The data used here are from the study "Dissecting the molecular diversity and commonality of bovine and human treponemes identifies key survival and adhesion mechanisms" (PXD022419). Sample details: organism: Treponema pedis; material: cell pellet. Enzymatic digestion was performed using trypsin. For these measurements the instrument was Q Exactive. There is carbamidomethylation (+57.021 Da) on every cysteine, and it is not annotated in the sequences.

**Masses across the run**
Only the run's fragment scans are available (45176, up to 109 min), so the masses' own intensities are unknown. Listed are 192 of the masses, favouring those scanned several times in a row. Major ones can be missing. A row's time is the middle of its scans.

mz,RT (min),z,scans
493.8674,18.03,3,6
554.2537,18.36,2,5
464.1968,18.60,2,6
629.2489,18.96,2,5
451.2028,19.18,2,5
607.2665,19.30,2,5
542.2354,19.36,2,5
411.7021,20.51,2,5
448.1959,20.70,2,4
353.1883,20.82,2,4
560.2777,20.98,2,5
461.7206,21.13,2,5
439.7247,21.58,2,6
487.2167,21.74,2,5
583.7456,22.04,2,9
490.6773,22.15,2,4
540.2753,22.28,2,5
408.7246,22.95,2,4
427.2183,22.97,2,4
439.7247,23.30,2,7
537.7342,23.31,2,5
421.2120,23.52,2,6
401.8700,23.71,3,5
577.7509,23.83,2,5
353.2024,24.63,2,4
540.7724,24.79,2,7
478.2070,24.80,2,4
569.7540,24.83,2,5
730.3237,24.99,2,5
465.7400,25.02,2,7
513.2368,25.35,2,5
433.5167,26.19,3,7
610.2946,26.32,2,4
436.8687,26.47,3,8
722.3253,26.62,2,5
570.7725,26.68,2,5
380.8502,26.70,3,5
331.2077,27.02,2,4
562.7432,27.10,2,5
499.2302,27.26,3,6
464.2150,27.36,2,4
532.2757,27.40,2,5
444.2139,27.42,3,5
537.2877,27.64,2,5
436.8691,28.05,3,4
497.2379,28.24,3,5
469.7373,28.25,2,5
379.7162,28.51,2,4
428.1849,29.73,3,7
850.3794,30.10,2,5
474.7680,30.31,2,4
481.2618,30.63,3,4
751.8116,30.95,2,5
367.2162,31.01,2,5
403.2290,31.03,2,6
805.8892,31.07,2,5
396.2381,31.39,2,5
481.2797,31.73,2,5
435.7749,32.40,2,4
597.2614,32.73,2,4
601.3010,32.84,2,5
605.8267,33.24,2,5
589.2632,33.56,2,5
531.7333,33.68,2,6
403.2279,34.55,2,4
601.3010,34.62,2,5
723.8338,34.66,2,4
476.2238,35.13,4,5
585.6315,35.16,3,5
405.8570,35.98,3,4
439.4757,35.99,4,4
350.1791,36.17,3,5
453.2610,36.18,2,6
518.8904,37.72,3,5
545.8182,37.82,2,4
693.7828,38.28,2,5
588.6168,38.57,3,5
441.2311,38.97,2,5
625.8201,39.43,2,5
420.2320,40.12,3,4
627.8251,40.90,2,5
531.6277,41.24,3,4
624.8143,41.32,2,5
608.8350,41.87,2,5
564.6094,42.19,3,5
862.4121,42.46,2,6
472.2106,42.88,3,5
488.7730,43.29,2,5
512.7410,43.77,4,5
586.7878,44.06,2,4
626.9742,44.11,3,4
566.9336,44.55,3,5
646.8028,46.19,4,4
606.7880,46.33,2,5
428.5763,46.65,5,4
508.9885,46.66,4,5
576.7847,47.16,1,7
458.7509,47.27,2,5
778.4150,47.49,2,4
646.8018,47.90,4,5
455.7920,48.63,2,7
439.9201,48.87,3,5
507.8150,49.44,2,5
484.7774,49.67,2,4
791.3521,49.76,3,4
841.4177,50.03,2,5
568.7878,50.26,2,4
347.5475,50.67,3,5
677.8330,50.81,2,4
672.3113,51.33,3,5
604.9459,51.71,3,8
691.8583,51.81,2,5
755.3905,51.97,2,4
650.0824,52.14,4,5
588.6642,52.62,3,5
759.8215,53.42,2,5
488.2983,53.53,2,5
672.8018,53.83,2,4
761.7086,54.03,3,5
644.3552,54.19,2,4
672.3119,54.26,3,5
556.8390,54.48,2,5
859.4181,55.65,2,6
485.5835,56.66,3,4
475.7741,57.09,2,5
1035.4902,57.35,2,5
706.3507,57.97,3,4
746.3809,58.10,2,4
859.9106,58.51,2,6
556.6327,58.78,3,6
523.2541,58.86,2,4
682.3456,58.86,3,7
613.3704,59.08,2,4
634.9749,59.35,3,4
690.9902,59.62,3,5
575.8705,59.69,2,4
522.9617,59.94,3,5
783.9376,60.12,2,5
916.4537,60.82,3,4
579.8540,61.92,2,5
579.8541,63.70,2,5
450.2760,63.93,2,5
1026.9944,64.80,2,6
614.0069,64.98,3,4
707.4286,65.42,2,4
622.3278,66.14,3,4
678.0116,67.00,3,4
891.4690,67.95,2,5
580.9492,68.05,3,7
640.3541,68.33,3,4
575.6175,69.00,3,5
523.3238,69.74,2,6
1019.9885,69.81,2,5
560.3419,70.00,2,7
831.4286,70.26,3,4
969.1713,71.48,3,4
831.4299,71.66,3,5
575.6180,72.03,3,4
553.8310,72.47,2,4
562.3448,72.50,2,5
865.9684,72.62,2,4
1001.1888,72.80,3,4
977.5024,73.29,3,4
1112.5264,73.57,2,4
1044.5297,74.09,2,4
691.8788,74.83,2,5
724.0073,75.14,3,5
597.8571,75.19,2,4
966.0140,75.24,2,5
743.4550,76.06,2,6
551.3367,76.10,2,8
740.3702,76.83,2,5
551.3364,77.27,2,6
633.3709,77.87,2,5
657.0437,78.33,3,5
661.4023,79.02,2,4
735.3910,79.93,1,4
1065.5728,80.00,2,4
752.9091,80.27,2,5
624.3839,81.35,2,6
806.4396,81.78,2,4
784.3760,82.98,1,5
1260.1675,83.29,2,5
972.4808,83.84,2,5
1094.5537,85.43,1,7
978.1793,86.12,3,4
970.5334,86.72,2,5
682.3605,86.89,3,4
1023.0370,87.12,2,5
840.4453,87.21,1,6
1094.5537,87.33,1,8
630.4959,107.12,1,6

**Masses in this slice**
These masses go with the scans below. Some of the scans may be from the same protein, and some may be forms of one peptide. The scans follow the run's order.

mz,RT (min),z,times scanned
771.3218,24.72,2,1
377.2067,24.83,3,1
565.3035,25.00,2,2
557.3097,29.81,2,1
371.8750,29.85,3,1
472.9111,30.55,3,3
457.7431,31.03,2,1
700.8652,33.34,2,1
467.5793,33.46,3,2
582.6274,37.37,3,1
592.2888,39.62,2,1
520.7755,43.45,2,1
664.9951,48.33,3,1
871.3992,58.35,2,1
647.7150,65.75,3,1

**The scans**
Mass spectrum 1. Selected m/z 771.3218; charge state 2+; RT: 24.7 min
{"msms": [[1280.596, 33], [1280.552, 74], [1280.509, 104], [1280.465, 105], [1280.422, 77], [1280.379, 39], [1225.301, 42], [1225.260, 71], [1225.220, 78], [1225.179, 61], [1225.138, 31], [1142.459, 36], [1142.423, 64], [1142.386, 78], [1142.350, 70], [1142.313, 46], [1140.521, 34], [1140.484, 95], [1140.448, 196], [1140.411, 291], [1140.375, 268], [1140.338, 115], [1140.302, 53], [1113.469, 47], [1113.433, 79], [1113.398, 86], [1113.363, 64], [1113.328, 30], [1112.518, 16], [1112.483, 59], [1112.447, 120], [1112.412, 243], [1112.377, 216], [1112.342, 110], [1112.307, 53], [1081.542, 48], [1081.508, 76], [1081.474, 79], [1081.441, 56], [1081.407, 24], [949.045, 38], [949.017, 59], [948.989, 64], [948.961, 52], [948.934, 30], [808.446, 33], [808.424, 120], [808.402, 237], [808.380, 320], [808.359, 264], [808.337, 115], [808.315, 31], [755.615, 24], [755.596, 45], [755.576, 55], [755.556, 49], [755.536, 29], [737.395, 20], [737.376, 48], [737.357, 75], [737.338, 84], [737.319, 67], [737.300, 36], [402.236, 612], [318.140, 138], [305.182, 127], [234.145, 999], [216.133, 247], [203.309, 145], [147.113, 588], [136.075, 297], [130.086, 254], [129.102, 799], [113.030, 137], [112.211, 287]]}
Call: ADNCCIAPSEPASK with a sodium ion in place of a proton (+21.982 Da) (unlocalised)
Assignment confidence: 0.90
Alternatives: none found
Protein: Serine/threonine protein kinase (HMPREF9195_01334, A0AA87NMB4, Treponema medium)
Peak assignments:
234.145: y2+
129.102: y1-H2O+
402.236: y4+
147.113: y1+
808.380: y8+
1140.411: b10+
130.086: y1-NH3+
216.133: y2-H2O+
1112.412: a10+
305.182: y3+
737.338: y7+
1081.508: y10+

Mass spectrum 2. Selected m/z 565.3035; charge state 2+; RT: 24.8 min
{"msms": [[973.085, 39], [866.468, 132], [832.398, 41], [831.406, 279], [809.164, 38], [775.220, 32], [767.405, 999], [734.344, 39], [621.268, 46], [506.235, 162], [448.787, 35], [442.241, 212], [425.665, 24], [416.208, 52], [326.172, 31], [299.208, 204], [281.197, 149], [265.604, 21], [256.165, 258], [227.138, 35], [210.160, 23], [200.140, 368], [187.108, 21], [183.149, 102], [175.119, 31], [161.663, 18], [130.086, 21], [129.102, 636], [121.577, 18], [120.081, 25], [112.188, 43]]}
Call: AKVPLDSPM[+15.9949]R
Assignment confidence: 0.90
Alternatives: none found
Protein: Serine/threonine protein kinase (HMPREF9195_01334, A0AA87NMB4, Treponema medium)
Peak assignments:
767.405: y7-CH4SO+
200.140: b2+
831.406: y7+
442.241: y4-CH4SO+
299.208: b3+
506.235: y4+
281.197: b3-H2O+
866.468: y8-CH4SO+
416.208: y7++
621.268: y5+
734.344: y6+
175.119: y1+
326.172: int. PLD

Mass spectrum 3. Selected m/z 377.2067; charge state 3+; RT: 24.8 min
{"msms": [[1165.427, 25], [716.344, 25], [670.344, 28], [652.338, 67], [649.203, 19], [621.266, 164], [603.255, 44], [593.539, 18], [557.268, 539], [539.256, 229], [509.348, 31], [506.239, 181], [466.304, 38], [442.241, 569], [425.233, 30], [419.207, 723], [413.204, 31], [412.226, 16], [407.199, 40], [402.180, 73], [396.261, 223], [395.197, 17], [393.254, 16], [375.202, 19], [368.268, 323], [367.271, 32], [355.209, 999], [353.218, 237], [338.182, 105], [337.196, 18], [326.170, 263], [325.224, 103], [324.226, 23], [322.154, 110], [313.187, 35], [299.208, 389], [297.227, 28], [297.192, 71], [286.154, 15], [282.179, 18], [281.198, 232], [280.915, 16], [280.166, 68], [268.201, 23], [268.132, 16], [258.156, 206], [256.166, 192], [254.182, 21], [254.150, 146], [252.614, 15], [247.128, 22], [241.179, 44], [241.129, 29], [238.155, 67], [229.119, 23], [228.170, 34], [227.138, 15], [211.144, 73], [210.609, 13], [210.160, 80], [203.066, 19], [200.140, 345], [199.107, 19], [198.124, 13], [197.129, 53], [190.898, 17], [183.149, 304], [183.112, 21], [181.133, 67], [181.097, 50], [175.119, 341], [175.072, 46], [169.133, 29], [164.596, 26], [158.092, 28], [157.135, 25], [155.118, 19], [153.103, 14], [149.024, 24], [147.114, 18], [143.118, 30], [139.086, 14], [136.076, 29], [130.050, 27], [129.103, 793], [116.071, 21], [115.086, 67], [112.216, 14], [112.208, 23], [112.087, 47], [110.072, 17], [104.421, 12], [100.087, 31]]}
Same neutral mass as scan 2, at another charge and at about the same time. The peaks in common include scan 2's b2+, b3+, y1+, y4+ and y5+.
Call: AKVPLDSPM[+15.9949]R
Assignment confidence: 0.99
Alternatives: none found
Protein: Serine/threonine protein kinase (HMPREF9195_01334, A0AA87NMB4, Treponema medium)
Peak assignments:
355.209: y3-CH4SO+
419.207: y3+
442.241: y4-CH4SO+
557.268: y5-CH4SO+
299.208: b3+
200.140: b2+
175.119: y1+
368.268: a4+
326.170: int. PLD
281.198: b3-H2O+
396.261: b4+
258.156: y2-CH4SO+
506.239: y4+
621.266: y5+
322.154: y2+
325.224: int. KVP
402.180: y3-NH3+
112.087: immonium R-NH3
603.255: y5-H2O+
407.199: y7-H2O++
413.204: int. PLDS
509.348: b5+
158.092: y1-NH3+
716.344: y6-H2O+
183.112: b2-NH3+
282.179: b3-NH3+

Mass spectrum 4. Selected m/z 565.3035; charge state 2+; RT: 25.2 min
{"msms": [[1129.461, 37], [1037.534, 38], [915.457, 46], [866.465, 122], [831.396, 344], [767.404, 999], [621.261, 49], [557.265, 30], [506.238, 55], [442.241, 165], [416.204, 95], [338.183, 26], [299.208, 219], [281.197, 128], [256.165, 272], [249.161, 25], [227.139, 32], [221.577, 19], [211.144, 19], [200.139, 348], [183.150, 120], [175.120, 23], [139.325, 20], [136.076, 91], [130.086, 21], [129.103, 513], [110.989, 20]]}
The same precursor as scan 2 and at about the same time. Recurring here: that scan's b2+, b3+, y1+, y4+, y5+, y7+ and y7++.
Call: AKVPLDSPM[+15.9949]R
Assignment confidence: 0.90
Alternatives: none found
Protein: Serine/threonine protein kinase (HMPREF9195_01334, A0AA87NMB4, Treponema medium)
Peak assignments:
767.404: y7-CH4SO+
200.139: b2+
831.396: y7+
299.208: b3+
442.241: y4-CH4SO+
281.197: b3-H2O+
416.204: y7++
506.238: y4+
621.261: y5+
557.265: y5-CH4SO+
175.120: y1+

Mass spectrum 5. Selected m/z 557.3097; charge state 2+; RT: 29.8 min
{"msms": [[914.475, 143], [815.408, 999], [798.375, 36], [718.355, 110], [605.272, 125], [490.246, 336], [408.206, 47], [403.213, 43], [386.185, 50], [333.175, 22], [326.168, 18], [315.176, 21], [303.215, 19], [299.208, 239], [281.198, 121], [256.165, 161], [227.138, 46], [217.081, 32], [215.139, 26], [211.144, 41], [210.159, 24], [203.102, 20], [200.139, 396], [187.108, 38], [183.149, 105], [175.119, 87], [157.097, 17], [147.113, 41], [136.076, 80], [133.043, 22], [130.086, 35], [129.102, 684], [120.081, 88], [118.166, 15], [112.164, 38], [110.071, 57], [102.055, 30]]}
Against scan 2, this peptide measures about 15.99 Da lighter. Shared peaks include that scan's b2+, b3+ and y1+. Shifted by that mass, divided by the ion's charge: that scan's y4+ to 490.246, y5+ to 605.272, y6+ to 718.355, y7+ to 815.408, y7++ to 408.206.
Call: AKVPLDSPMR
Assignment confidence: 0.99
Alternatives: none found
Protein: Serine/threonine protein kinase (HMPREF9195_01334, A0AA87NMB4, Treponema medium)
Peak assignments:
815.408: y7+
200.139: b2+
490.246: y4+
299.208: b3+
914.475: y8+
605.272: y5+
281.198: b3-H2O+
718.355: y6+
183.149: int. PL-CO
175.119: y1+
386.185: y3-NH3+
408.206: y7++
403.213: y3+
211.144: int. PL
798.375: y7-NH3+

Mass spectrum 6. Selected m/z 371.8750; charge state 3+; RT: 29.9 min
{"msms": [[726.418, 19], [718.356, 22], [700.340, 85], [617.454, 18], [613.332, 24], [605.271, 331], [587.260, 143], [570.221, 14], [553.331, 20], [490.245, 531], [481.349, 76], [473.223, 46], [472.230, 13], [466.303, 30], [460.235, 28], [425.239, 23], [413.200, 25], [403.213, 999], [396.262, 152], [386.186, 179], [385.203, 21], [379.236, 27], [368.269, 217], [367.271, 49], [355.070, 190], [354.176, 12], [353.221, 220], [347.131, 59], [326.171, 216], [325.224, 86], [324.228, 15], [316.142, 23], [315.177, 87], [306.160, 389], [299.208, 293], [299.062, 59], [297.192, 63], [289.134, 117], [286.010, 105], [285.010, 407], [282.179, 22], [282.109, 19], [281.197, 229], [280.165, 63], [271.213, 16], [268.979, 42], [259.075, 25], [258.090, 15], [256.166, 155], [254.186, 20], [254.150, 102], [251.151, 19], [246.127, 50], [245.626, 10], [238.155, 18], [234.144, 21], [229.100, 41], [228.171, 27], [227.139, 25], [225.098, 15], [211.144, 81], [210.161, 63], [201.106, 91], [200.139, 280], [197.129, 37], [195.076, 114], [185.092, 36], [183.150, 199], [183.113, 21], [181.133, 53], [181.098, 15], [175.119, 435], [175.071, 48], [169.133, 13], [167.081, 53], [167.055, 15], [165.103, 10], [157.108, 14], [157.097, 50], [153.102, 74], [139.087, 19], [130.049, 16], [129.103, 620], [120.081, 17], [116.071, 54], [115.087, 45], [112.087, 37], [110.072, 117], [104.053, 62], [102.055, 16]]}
Same neutral mass as scan 5, in a different charge state and at about the same time. The peaks in common include that scan's b2+, b3+, y1+, y3+, y4+, y5+ and y6+.
Call: AKVPLDSPMR
Assignment confidence: 0.99
Alternatives: none found
Protein: Serine/threonine protein kinase (HMPREF9195_01334, A0AA87NMB4, Treponema medium)
Peak assignments:
403.213: y3+
490.245: y4+
175.119: y1+
306.160: y2+
605.271: y5+
299.208: b3+
200.139: b2+
281.197: b3-H2O+
326.171: int. PLD
183.150: int. PL-CO
386.186: y3-NH3+
396.262: b4+
587.260: y5-H2O+
289.134: y2-NH3+
201.106: int. PM-CO
325.224: int. KVP
700.340: y6-H2O+
211.144: int. PL
104.053: immonium M
167.081: int. SP-H2O
157.097: int. SP-CO
473.223: y4-NH3+
229.100: int. PM
197.129: int. VP
112.087: immonium R-NH3
185.092: int. SP
379.236: b4-NH3+
228.171: int. KV
413.200: int. PLDS
425.239: int. VPLD
718.356: y6+
282.179: b3-NH3+
183.113: b2-NH3+
385.203: y3-H2O+
271.213: a3+
157.108: y1-H2O+
169.133: int. VP-CO
472.230: y4-H2O+
245.626: y4++

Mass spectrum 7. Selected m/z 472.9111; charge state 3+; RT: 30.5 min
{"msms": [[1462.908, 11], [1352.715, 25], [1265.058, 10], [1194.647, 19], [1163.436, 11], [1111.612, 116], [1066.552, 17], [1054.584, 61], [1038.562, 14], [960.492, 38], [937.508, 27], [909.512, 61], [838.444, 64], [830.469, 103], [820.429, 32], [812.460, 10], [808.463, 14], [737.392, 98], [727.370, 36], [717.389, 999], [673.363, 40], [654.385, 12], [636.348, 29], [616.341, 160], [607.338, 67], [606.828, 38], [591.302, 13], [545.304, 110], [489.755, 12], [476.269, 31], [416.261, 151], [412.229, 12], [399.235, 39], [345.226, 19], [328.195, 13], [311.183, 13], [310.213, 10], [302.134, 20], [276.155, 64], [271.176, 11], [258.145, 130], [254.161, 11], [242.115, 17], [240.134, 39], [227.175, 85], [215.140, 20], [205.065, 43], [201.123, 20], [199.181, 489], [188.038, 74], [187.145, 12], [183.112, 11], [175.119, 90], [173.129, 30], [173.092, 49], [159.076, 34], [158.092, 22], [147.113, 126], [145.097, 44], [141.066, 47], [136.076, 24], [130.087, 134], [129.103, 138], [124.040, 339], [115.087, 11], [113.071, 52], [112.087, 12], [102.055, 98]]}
Call: GM[+15.9949]TGPRPLDTVEK
Assignment confidence: 0.99
Alternatives: none found
Protein: Serine/threonine protein kinase (HMPREF9195_01334, A0AA87NMB4, Treponema medium)
Peak assignments:
129.103: y1-H2O+
130.087: y1-NH3+
258.145: y2-H2O+
147.113: y1+
1111.612: y10+
102.055: immonium E
276.155: y2+
1054.584: y9+
141.066: b2-CH4SO+
205.065: b2+
606.828: y11++
476.269: y4+
1194.647: y11-H2O+
242.115: b3-CH4SO+
591.302: y5+
112.087: immonium R-NH3
Looks chimeric with: IITAEAGIR (2+, m/z 472.28): y1+ 175.119, b2+ 227.175, y3+ 345.226, y4+ 416.261, y5+ 545.304, y6+ 616.341, y7+ 717.389, y8+ 830.469

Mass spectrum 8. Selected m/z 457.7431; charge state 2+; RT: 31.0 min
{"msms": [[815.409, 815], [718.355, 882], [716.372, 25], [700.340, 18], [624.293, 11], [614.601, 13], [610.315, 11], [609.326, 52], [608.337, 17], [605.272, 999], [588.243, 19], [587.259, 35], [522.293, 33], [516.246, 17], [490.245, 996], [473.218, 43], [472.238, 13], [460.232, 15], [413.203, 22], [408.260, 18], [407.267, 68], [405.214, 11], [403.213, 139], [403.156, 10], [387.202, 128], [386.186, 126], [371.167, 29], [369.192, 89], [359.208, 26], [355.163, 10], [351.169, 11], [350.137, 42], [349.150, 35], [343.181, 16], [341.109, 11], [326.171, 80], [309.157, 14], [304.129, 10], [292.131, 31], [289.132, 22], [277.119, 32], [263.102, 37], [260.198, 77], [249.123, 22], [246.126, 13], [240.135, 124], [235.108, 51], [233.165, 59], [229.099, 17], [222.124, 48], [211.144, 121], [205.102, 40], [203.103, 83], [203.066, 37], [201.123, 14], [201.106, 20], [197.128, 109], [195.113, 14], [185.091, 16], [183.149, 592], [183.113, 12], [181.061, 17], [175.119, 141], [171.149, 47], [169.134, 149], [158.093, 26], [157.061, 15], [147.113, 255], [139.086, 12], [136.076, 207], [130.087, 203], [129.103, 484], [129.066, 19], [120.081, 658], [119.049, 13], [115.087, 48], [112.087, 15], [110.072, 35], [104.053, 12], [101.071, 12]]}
Relative to scan 6, the neutral mass is about 199.13 Da lighter. Shared peaks include that scan's y1+, y3+, y4+, y5+ and y6+. Moved by the same mass: scan 6's b4+ to 197.128 (b2+ here).
Call: VPLDSPMR
Assignment confidence: 0.99
Alternatives: none found
Protein: Serine/threonine protein kinase (HMPREF9195_01334, A0AA87NMB4, Treponema medium)
Peak assignments:
605.272: y5+
490.245: y4+
718.355: y6+
815.409: y7+
183.149: int. PL-CO
169.134: a2+
175.119: y1+
403.213: y3+
386.186: y3-NH3+
211.144: int. PL
197.128: b2+
326.171: int. PLD
609.326: b6+
473.218: y4-NH3+
203.066: int. DS
587.259: y5-H2O+
158.093: y1-NH3+
413.203: int. PLDS
289.132: y2-NH3+
201.106: int. PM-CO
588.243: y5-NH3+
700.340: y6-H2O+
229.099: int. PM
185.091: int. SP
112.087: immonium R-NH3
472.238: y4-H2O+
104.053: immonium M
351.169: y6-NH3++

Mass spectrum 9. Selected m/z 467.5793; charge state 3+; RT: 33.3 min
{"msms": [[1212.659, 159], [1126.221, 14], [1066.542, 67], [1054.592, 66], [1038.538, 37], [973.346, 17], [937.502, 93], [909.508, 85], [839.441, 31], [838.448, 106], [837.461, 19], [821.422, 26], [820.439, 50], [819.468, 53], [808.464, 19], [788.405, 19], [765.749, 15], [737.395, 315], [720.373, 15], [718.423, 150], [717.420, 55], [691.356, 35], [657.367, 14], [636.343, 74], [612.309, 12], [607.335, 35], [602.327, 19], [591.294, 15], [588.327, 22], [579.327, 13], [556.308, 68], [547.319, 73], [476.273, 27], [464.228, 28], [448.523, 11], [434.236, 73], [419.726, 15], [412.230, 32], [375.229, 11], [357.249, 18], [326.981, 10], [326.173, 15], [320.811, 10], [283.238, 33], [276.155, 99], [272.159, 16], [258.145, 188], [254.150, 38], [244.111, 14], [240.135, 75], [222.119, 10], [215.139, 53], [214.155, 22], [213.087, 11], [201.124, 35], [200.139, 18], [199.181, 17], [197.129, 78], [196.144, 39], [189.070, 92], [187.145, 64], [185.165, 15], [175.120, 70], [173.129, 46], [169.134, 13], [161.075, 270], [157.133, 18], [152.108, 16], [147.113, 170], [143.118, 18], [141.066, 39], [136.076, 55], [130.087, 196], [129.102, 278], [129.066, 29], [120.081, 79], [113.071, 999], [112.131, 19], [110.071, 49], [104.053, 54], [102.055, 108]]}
Compared with scan 7, the neutral mass is about 16.00 Da lighter. The peaks in common include scan 7's y1+, y2+, y4+, y5+ and y9+. Moved by the same mass: scan 7's b2+ to 189.070.
Call: GMTGPRPLDTVEK
Assignment confidence: 0.99
Alternatives: none found
Protein: Serine/threonine protein kinase (HMPREF9195_01334, A0AA87NMB4, Treponema medium)
Peak assignments:
129.102: y1-H2O+
161.075: a2+
130.087: y1-NH3+
258.145: y2-H2O+
147.113: y1+
1212.659: y11+
102.055: immonium E
276.155: y2+
189.070: b2+
556.308: y10++
1054.592: y9+
104.053: immonium M
412.230: int. TGPR
476.273: y4+
326.173: int. PLD
591.294: y5+
579.327: int. PRPLD
375.229: y3+

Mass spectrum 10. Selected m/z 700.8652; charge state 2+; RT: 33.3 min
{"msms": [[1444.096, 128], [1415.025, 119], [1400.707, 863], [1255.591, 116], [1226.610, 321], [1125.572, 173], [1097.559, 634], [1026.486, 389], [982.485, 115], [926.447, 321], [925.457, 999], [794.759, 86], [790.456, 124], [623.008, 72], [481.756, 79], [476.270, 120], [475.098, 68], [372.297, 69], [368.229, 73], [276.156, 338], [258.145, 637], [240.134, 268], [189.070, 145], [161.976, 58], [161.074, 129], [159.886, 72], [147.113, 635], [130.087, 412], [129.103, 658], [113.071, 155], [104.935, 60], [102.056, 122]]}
Same neutral mass as scan 9, at another charge and at about the same time. The peaks in common include scan 9's b2+, y1+, y2+ and y4+.
Call: GMTGPRPLDTVEK
Assignment confidence: 0.90
Alternatives: none found
Protein: Serine/threonine protein kinase (HMPREF9195_01334, A0AA87NMB4, Treponema medium)
Peak assignments:
925.457: b9+
129.103: y1-H2O+
258.145: y2-H2O+
147.113: y1+
130.087: y1-NH3+
276.156: y2+
1125.572: b11+
189.070: b2+
161.074: a2+
102.056: immonium E
476.270: y4+

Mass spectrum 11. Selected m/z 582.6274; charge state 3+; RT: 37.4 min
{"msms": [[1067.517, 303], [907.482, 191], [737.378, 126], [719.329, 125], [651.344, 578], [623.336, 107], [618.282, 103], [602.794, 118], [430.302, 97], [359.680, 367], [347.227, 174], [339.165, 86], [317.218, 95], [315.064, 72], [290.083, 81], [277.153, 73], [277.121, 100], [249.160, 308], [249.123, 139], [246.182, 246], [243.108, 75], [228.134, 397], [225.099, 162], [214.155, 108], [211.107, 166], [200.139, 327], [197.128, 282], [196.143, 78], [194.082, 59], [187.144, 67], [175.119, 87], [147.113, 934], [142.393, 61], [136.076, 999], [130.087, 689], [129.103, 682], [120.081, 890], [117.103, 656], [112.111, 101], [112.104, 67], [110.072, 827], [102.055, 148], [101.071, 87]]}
Call: VQNLSHCGINFETVK
Assignment confidence: 0.99
Alternatives: none found
Protein: FeS assembly protein SufD (sufD, S5ZV01, Treponema pedis)
Peak assignments:
147.113: y1+
120.081: immonium F
110.072: immonium H
130.087: y1-NH3+
129.103: y1-H2O+
228.134: b2+
200.139: a2+
1067.517: y9+
246.182: y2+
907.482: y8+
347.227: y3+
211.107: b2-NH3+
225.099: int. SH
102.055: immonium E
737.378: y6+
602.794: y10++
623.336: y5+
101.071: immonium Q
243.108: int. QN

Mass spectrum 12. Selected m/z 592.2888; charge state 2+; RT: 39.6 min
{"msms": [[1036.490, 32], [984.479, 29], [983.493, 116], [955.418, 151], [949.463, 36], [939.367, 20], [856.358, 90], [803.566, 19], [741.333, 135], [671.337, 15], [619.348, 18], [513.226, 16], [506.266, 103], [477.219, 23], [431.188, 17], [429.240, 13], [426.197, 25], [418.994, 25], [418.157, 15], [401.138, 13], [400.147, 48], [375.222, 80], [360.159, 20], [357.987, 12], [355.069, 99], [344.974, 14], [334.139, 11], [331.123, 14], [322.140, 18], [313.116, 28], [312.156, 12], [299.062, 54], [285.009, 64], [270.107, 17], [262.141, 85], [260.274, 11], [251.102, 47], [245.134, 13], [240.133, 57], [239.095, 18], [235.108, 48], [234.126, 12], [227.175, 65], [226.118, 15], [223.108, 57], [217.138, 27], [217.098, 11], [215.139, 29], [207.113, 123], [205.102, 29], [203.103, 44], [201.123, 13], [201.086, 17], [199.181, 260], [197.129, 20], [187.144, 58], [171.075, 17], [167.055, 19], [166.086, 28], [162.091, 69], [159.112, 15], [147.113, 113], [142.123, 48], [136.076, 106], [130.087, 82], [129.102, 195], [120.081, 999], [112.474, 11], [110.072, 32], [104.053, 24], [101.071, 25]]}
Call: FSDNTIMLDK
Assignment confidence: 0.99
Alternatives: none found
Protein: FeS assembly protein SufD (sufD, S5ZV01, Treponema pedis)
Peak assignments:
120.081: immonium F
129.102: y1-H2O+
207.113: a2+
147.113: y1+
506.266: y4+
262.141: y2+
130.087: y1-NH3+
375.222: y3+
187.144: int. TI-CO
235.108: b2+
949.463: y8+
1036.490: y9+
215.139: int. TI
313.116: int. DNT-H2O
217.138: int. IM-CO
104.053: immonium M
360.159: int. MLD
197.129: int. TI-H2O
322.140: a3+
619.348: y5+
418.157: int. SDNT
331.123: int. DNT
245.134: int. IM
217.098: b2-H2O+

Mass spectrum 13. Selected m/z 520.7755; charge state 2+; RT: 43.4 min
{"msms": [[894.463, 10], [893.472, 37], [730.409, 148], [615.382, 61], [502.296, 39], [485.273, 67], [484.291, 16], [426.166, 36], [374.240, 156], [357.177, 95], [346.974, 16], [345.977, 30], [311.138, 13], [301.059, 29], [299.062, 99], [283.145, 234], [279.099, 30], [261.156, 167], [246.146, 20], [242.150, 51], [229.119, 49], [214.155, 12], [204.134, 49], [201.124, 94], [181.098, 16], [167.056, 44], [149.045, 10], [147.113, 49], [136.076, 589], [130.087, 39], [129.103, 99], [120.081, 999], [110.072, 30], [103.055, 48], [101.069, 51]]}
Call: FYDIQLGGK
Assignment confidence: 0.99
Alternatives: none found
Protein: FeS assembly protein SufD (sufD, S5ZV01, Treponema pedis)
Peak assignments:
120.081: immonium F
136.076: immonium Y
283.145: a2+
261.156: y3+
374.240: y4+
730.409: y7+
129.103: y1-H2O+
357.177: int. DIQ
201.124: int. DI-CO
485.273: y5-NH3+
615.382: y6+
101.069: immonium Q
242.150: int. IQ
229.119: int. DI
204.134: y2+
147.113: y1+
502.296: y5+
130.087: y1-NH3+
893.472: y8+
426.166: b3+
279.099: int. YD
311.138: b2+
214.155: int. IQ-CO

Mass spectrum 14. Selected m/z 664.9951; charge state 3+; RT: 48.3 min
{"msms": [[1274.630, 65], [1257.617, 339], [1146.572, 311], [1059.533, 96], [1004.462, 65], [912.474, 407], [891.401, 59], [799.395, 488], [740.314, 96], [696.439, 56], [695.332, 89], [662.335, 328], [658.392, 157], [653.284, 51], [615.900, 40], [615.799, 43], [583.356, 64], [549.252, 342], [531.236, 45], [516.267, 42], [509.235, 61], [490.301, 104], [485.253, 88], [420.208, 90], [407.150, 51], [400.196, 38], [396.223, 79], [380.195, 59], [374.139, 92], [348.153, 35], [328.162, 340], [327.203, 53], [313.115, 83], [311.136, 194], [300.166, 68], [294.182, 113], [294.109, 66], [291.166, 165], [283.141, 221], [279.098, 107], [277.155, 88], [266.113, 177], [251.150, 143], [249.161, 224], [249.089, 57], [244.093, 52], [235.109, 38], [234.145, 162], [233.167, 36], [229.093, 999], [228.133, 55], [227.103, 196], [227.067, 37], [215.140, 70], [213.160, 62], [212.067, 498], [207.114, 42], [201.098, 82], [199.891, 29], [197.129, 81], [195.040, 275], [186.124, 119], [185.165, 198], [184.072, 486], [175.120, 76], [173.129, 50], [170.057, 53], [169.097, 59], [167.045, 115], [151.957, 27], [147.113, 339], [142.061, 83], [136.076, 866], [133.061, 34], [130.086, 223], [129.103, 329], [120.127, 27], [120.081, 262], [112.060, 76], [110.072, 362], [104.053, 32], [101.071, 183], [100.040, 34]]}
Call: NNVLYDQSFIHIEEGSK
Assignment confidence: 0.99
Alternatives: none found
Protein: FeS assembly protein SufD (sufD, S5ZV01, Treponema pedis)
Peak assignments:
229.093: b2+
136.076: immonium Y
212.067: b2-NH3+
799.395: y7+
912.474: y8+
110.072: immonium H
549.252: y5+
328.162: b3+
147.113: y1+
1257.617: y11-NH3+
129.103: y1-H2O+
662.335: y6+
1146.572: y10+
120.081: immonium F
249.161: int. LY-CO
130.086: y1-NH3+
185.165: int. VL-CO
311.136: b3-NH3+
101.071: immonium Q
291.166: y3+
234.145: y2+
251.150: int. IH
279.098: int. YD
1059.533: y9+
420.208: y4+
695.332: y12++
277.155: int. LY
485.253: int. SFIH
201.098: a2+
300.166: a3+
1274.630: y11+
213.160: int. VL
509.235: int. HIEE
380.195: int. HIE
327.203: int. NVL
244.093: int. DQ
531.236: y5-H2O+
207.114: int. SF-CO
400.196: y7++
235.109: int. SF

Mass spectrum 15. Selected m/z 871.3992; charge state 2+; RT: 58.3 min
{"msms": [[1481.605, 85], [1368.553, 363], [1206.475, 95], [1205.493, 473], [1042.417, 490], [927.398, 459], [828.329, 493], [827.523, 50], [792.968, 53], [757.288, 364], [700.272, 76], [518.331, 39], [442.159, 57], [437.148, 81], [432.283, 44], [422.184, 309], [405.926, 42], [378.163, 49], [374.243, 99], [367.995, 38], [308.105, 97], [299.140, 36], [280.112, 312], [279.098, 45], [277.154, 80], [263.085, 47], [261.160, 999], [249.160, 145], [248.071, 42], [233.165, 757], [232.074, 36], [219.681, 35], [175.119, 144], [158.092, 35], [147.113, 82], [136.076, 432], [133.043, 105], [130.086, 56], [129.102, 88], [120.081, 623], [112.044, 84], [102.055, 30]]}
Call: IFLYYDVAGYDCSR
Assignment confidence: 0.99
Alternatives: none found
Protein: FeS assembly protein SufD (sufD, S5ZV01, Treponema pedis)
Peak assignments:
261.160: b2+
233.165: a2+
120.081: immonium F
828.329: y7+
1042.417: y9+
1205.493: y10+
927.398: y8+
136.076: immonium Y
757.288: y6+
1368.553: y11+
422.184: y3+
249.160: int. LY-CO
175.119: y1+
133.043: immonium C(cam)
374.243: b3+
277.154: int. LY
700.272: y5+
442.159: int. YYD
378.163: int. YDV
279.098: int. YD
248.071: int. CS
158.092: y1-NH3+

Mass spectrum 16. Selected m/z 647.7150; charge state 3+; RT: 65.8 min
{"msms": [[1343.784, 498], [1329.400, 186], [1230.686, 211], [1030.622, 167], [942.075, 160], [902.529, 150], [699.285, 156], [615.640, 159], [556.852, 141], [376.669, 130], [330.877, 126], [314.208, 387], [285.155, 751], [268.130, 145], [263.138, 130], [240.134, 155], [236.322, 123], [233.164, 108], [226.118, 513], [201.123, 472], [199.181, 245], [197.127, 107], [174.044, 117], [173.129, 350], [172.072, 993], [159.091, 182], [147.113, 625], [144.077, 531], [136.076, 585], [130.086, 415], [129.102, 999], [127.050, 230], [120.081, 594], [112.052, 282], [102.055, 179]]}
Call: NGLLSIIAEKDSVVELIK
Assignment confidence: 0.90
Alternatives: none found
Protein: FeS assembly protein SufD (sufD, S5ZV01, Treponema pedis)
Peak assignments:
129.102: y1-H2O+
172.072: b2+
285.155: b3+
147.113: y1+
144.077: a2+
1343.784: y12+
130.086: y1-NH3+
314.208: int. LLS
1230.686: y11+
102.055: immonium E
1030.622: y9+
902.529: y8+
268.130: b3-NH3+

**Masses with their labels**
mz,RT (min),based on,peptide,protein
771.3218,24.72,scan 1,"ADNCCIAPSEPASK plus a sodium ion in place of a proton (+21.982 Da), site not determined",Serine/threonine protein kinase (A0AA87NMB4)
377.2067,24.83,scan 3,AKVPLDSPM[+15.9949]R,Serine/threonine protein kinase (A0AA87NMB4)
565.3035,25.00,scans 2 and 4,AKVPLDSPM[+15.9949]R,Serine/threonine protein kinase (A0AA87NMB4)
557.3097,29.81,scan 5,AKVPLDSPMR,Serine/threonine protein kinase (A0AA87NMB4)
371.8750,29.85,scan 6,AKVPLDSPMR,Serine/threonine protein kinase (A0AA87NMB4)
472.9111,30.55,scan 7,GM[+15.9949]TGPRPLDTVEK,Serine/threonine protein kinase (A0AA87NMB4)
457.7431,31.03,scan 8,VPLDSPMR,Serine/threonine protein kinase (A0AA87NMB4)
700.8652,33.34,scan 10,GMTGPRPLDTVEK,Serine/threonine protein kinase (A0AA87NMB4)
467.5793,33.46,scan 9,GMTGPRPLDTVEK,Serine/threonine protein kinase (A0AA87NMB4)
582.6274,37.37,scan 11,VQNLSHCGINFETVK,sufD
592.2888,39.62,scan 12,FSDNTIMLDK,sufD
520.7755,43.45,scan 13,FYDIQLGGK,sufD
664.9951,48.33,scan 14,NNVLYDQSFIHIEEGSK,sufD
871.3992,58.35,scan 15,IFLYYDVAGYDCSR,sufD
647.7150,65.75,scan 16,NGLLSIIAEKDSVVELIK,sufD

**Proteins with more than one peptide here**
- Scans 1, 2, 3, 4, 5, 6, 7, 8, 9 and 10: 4 peptides of Serine/threonine protein kinase (HMPREF9195_01334, A0AA87NMB4, Treponema medium). These scans cover residues 21-57 of its 381 residues.
- Scans 11, 12, 13, 14, 15 and 16: 6 peptides of FeS assembly protein SufD (sufD, S5ZV01, Treponema pedis). These scans cover residues 109-125, 128-141, 147-179, 190-198 and 277-286 of its 370 residues.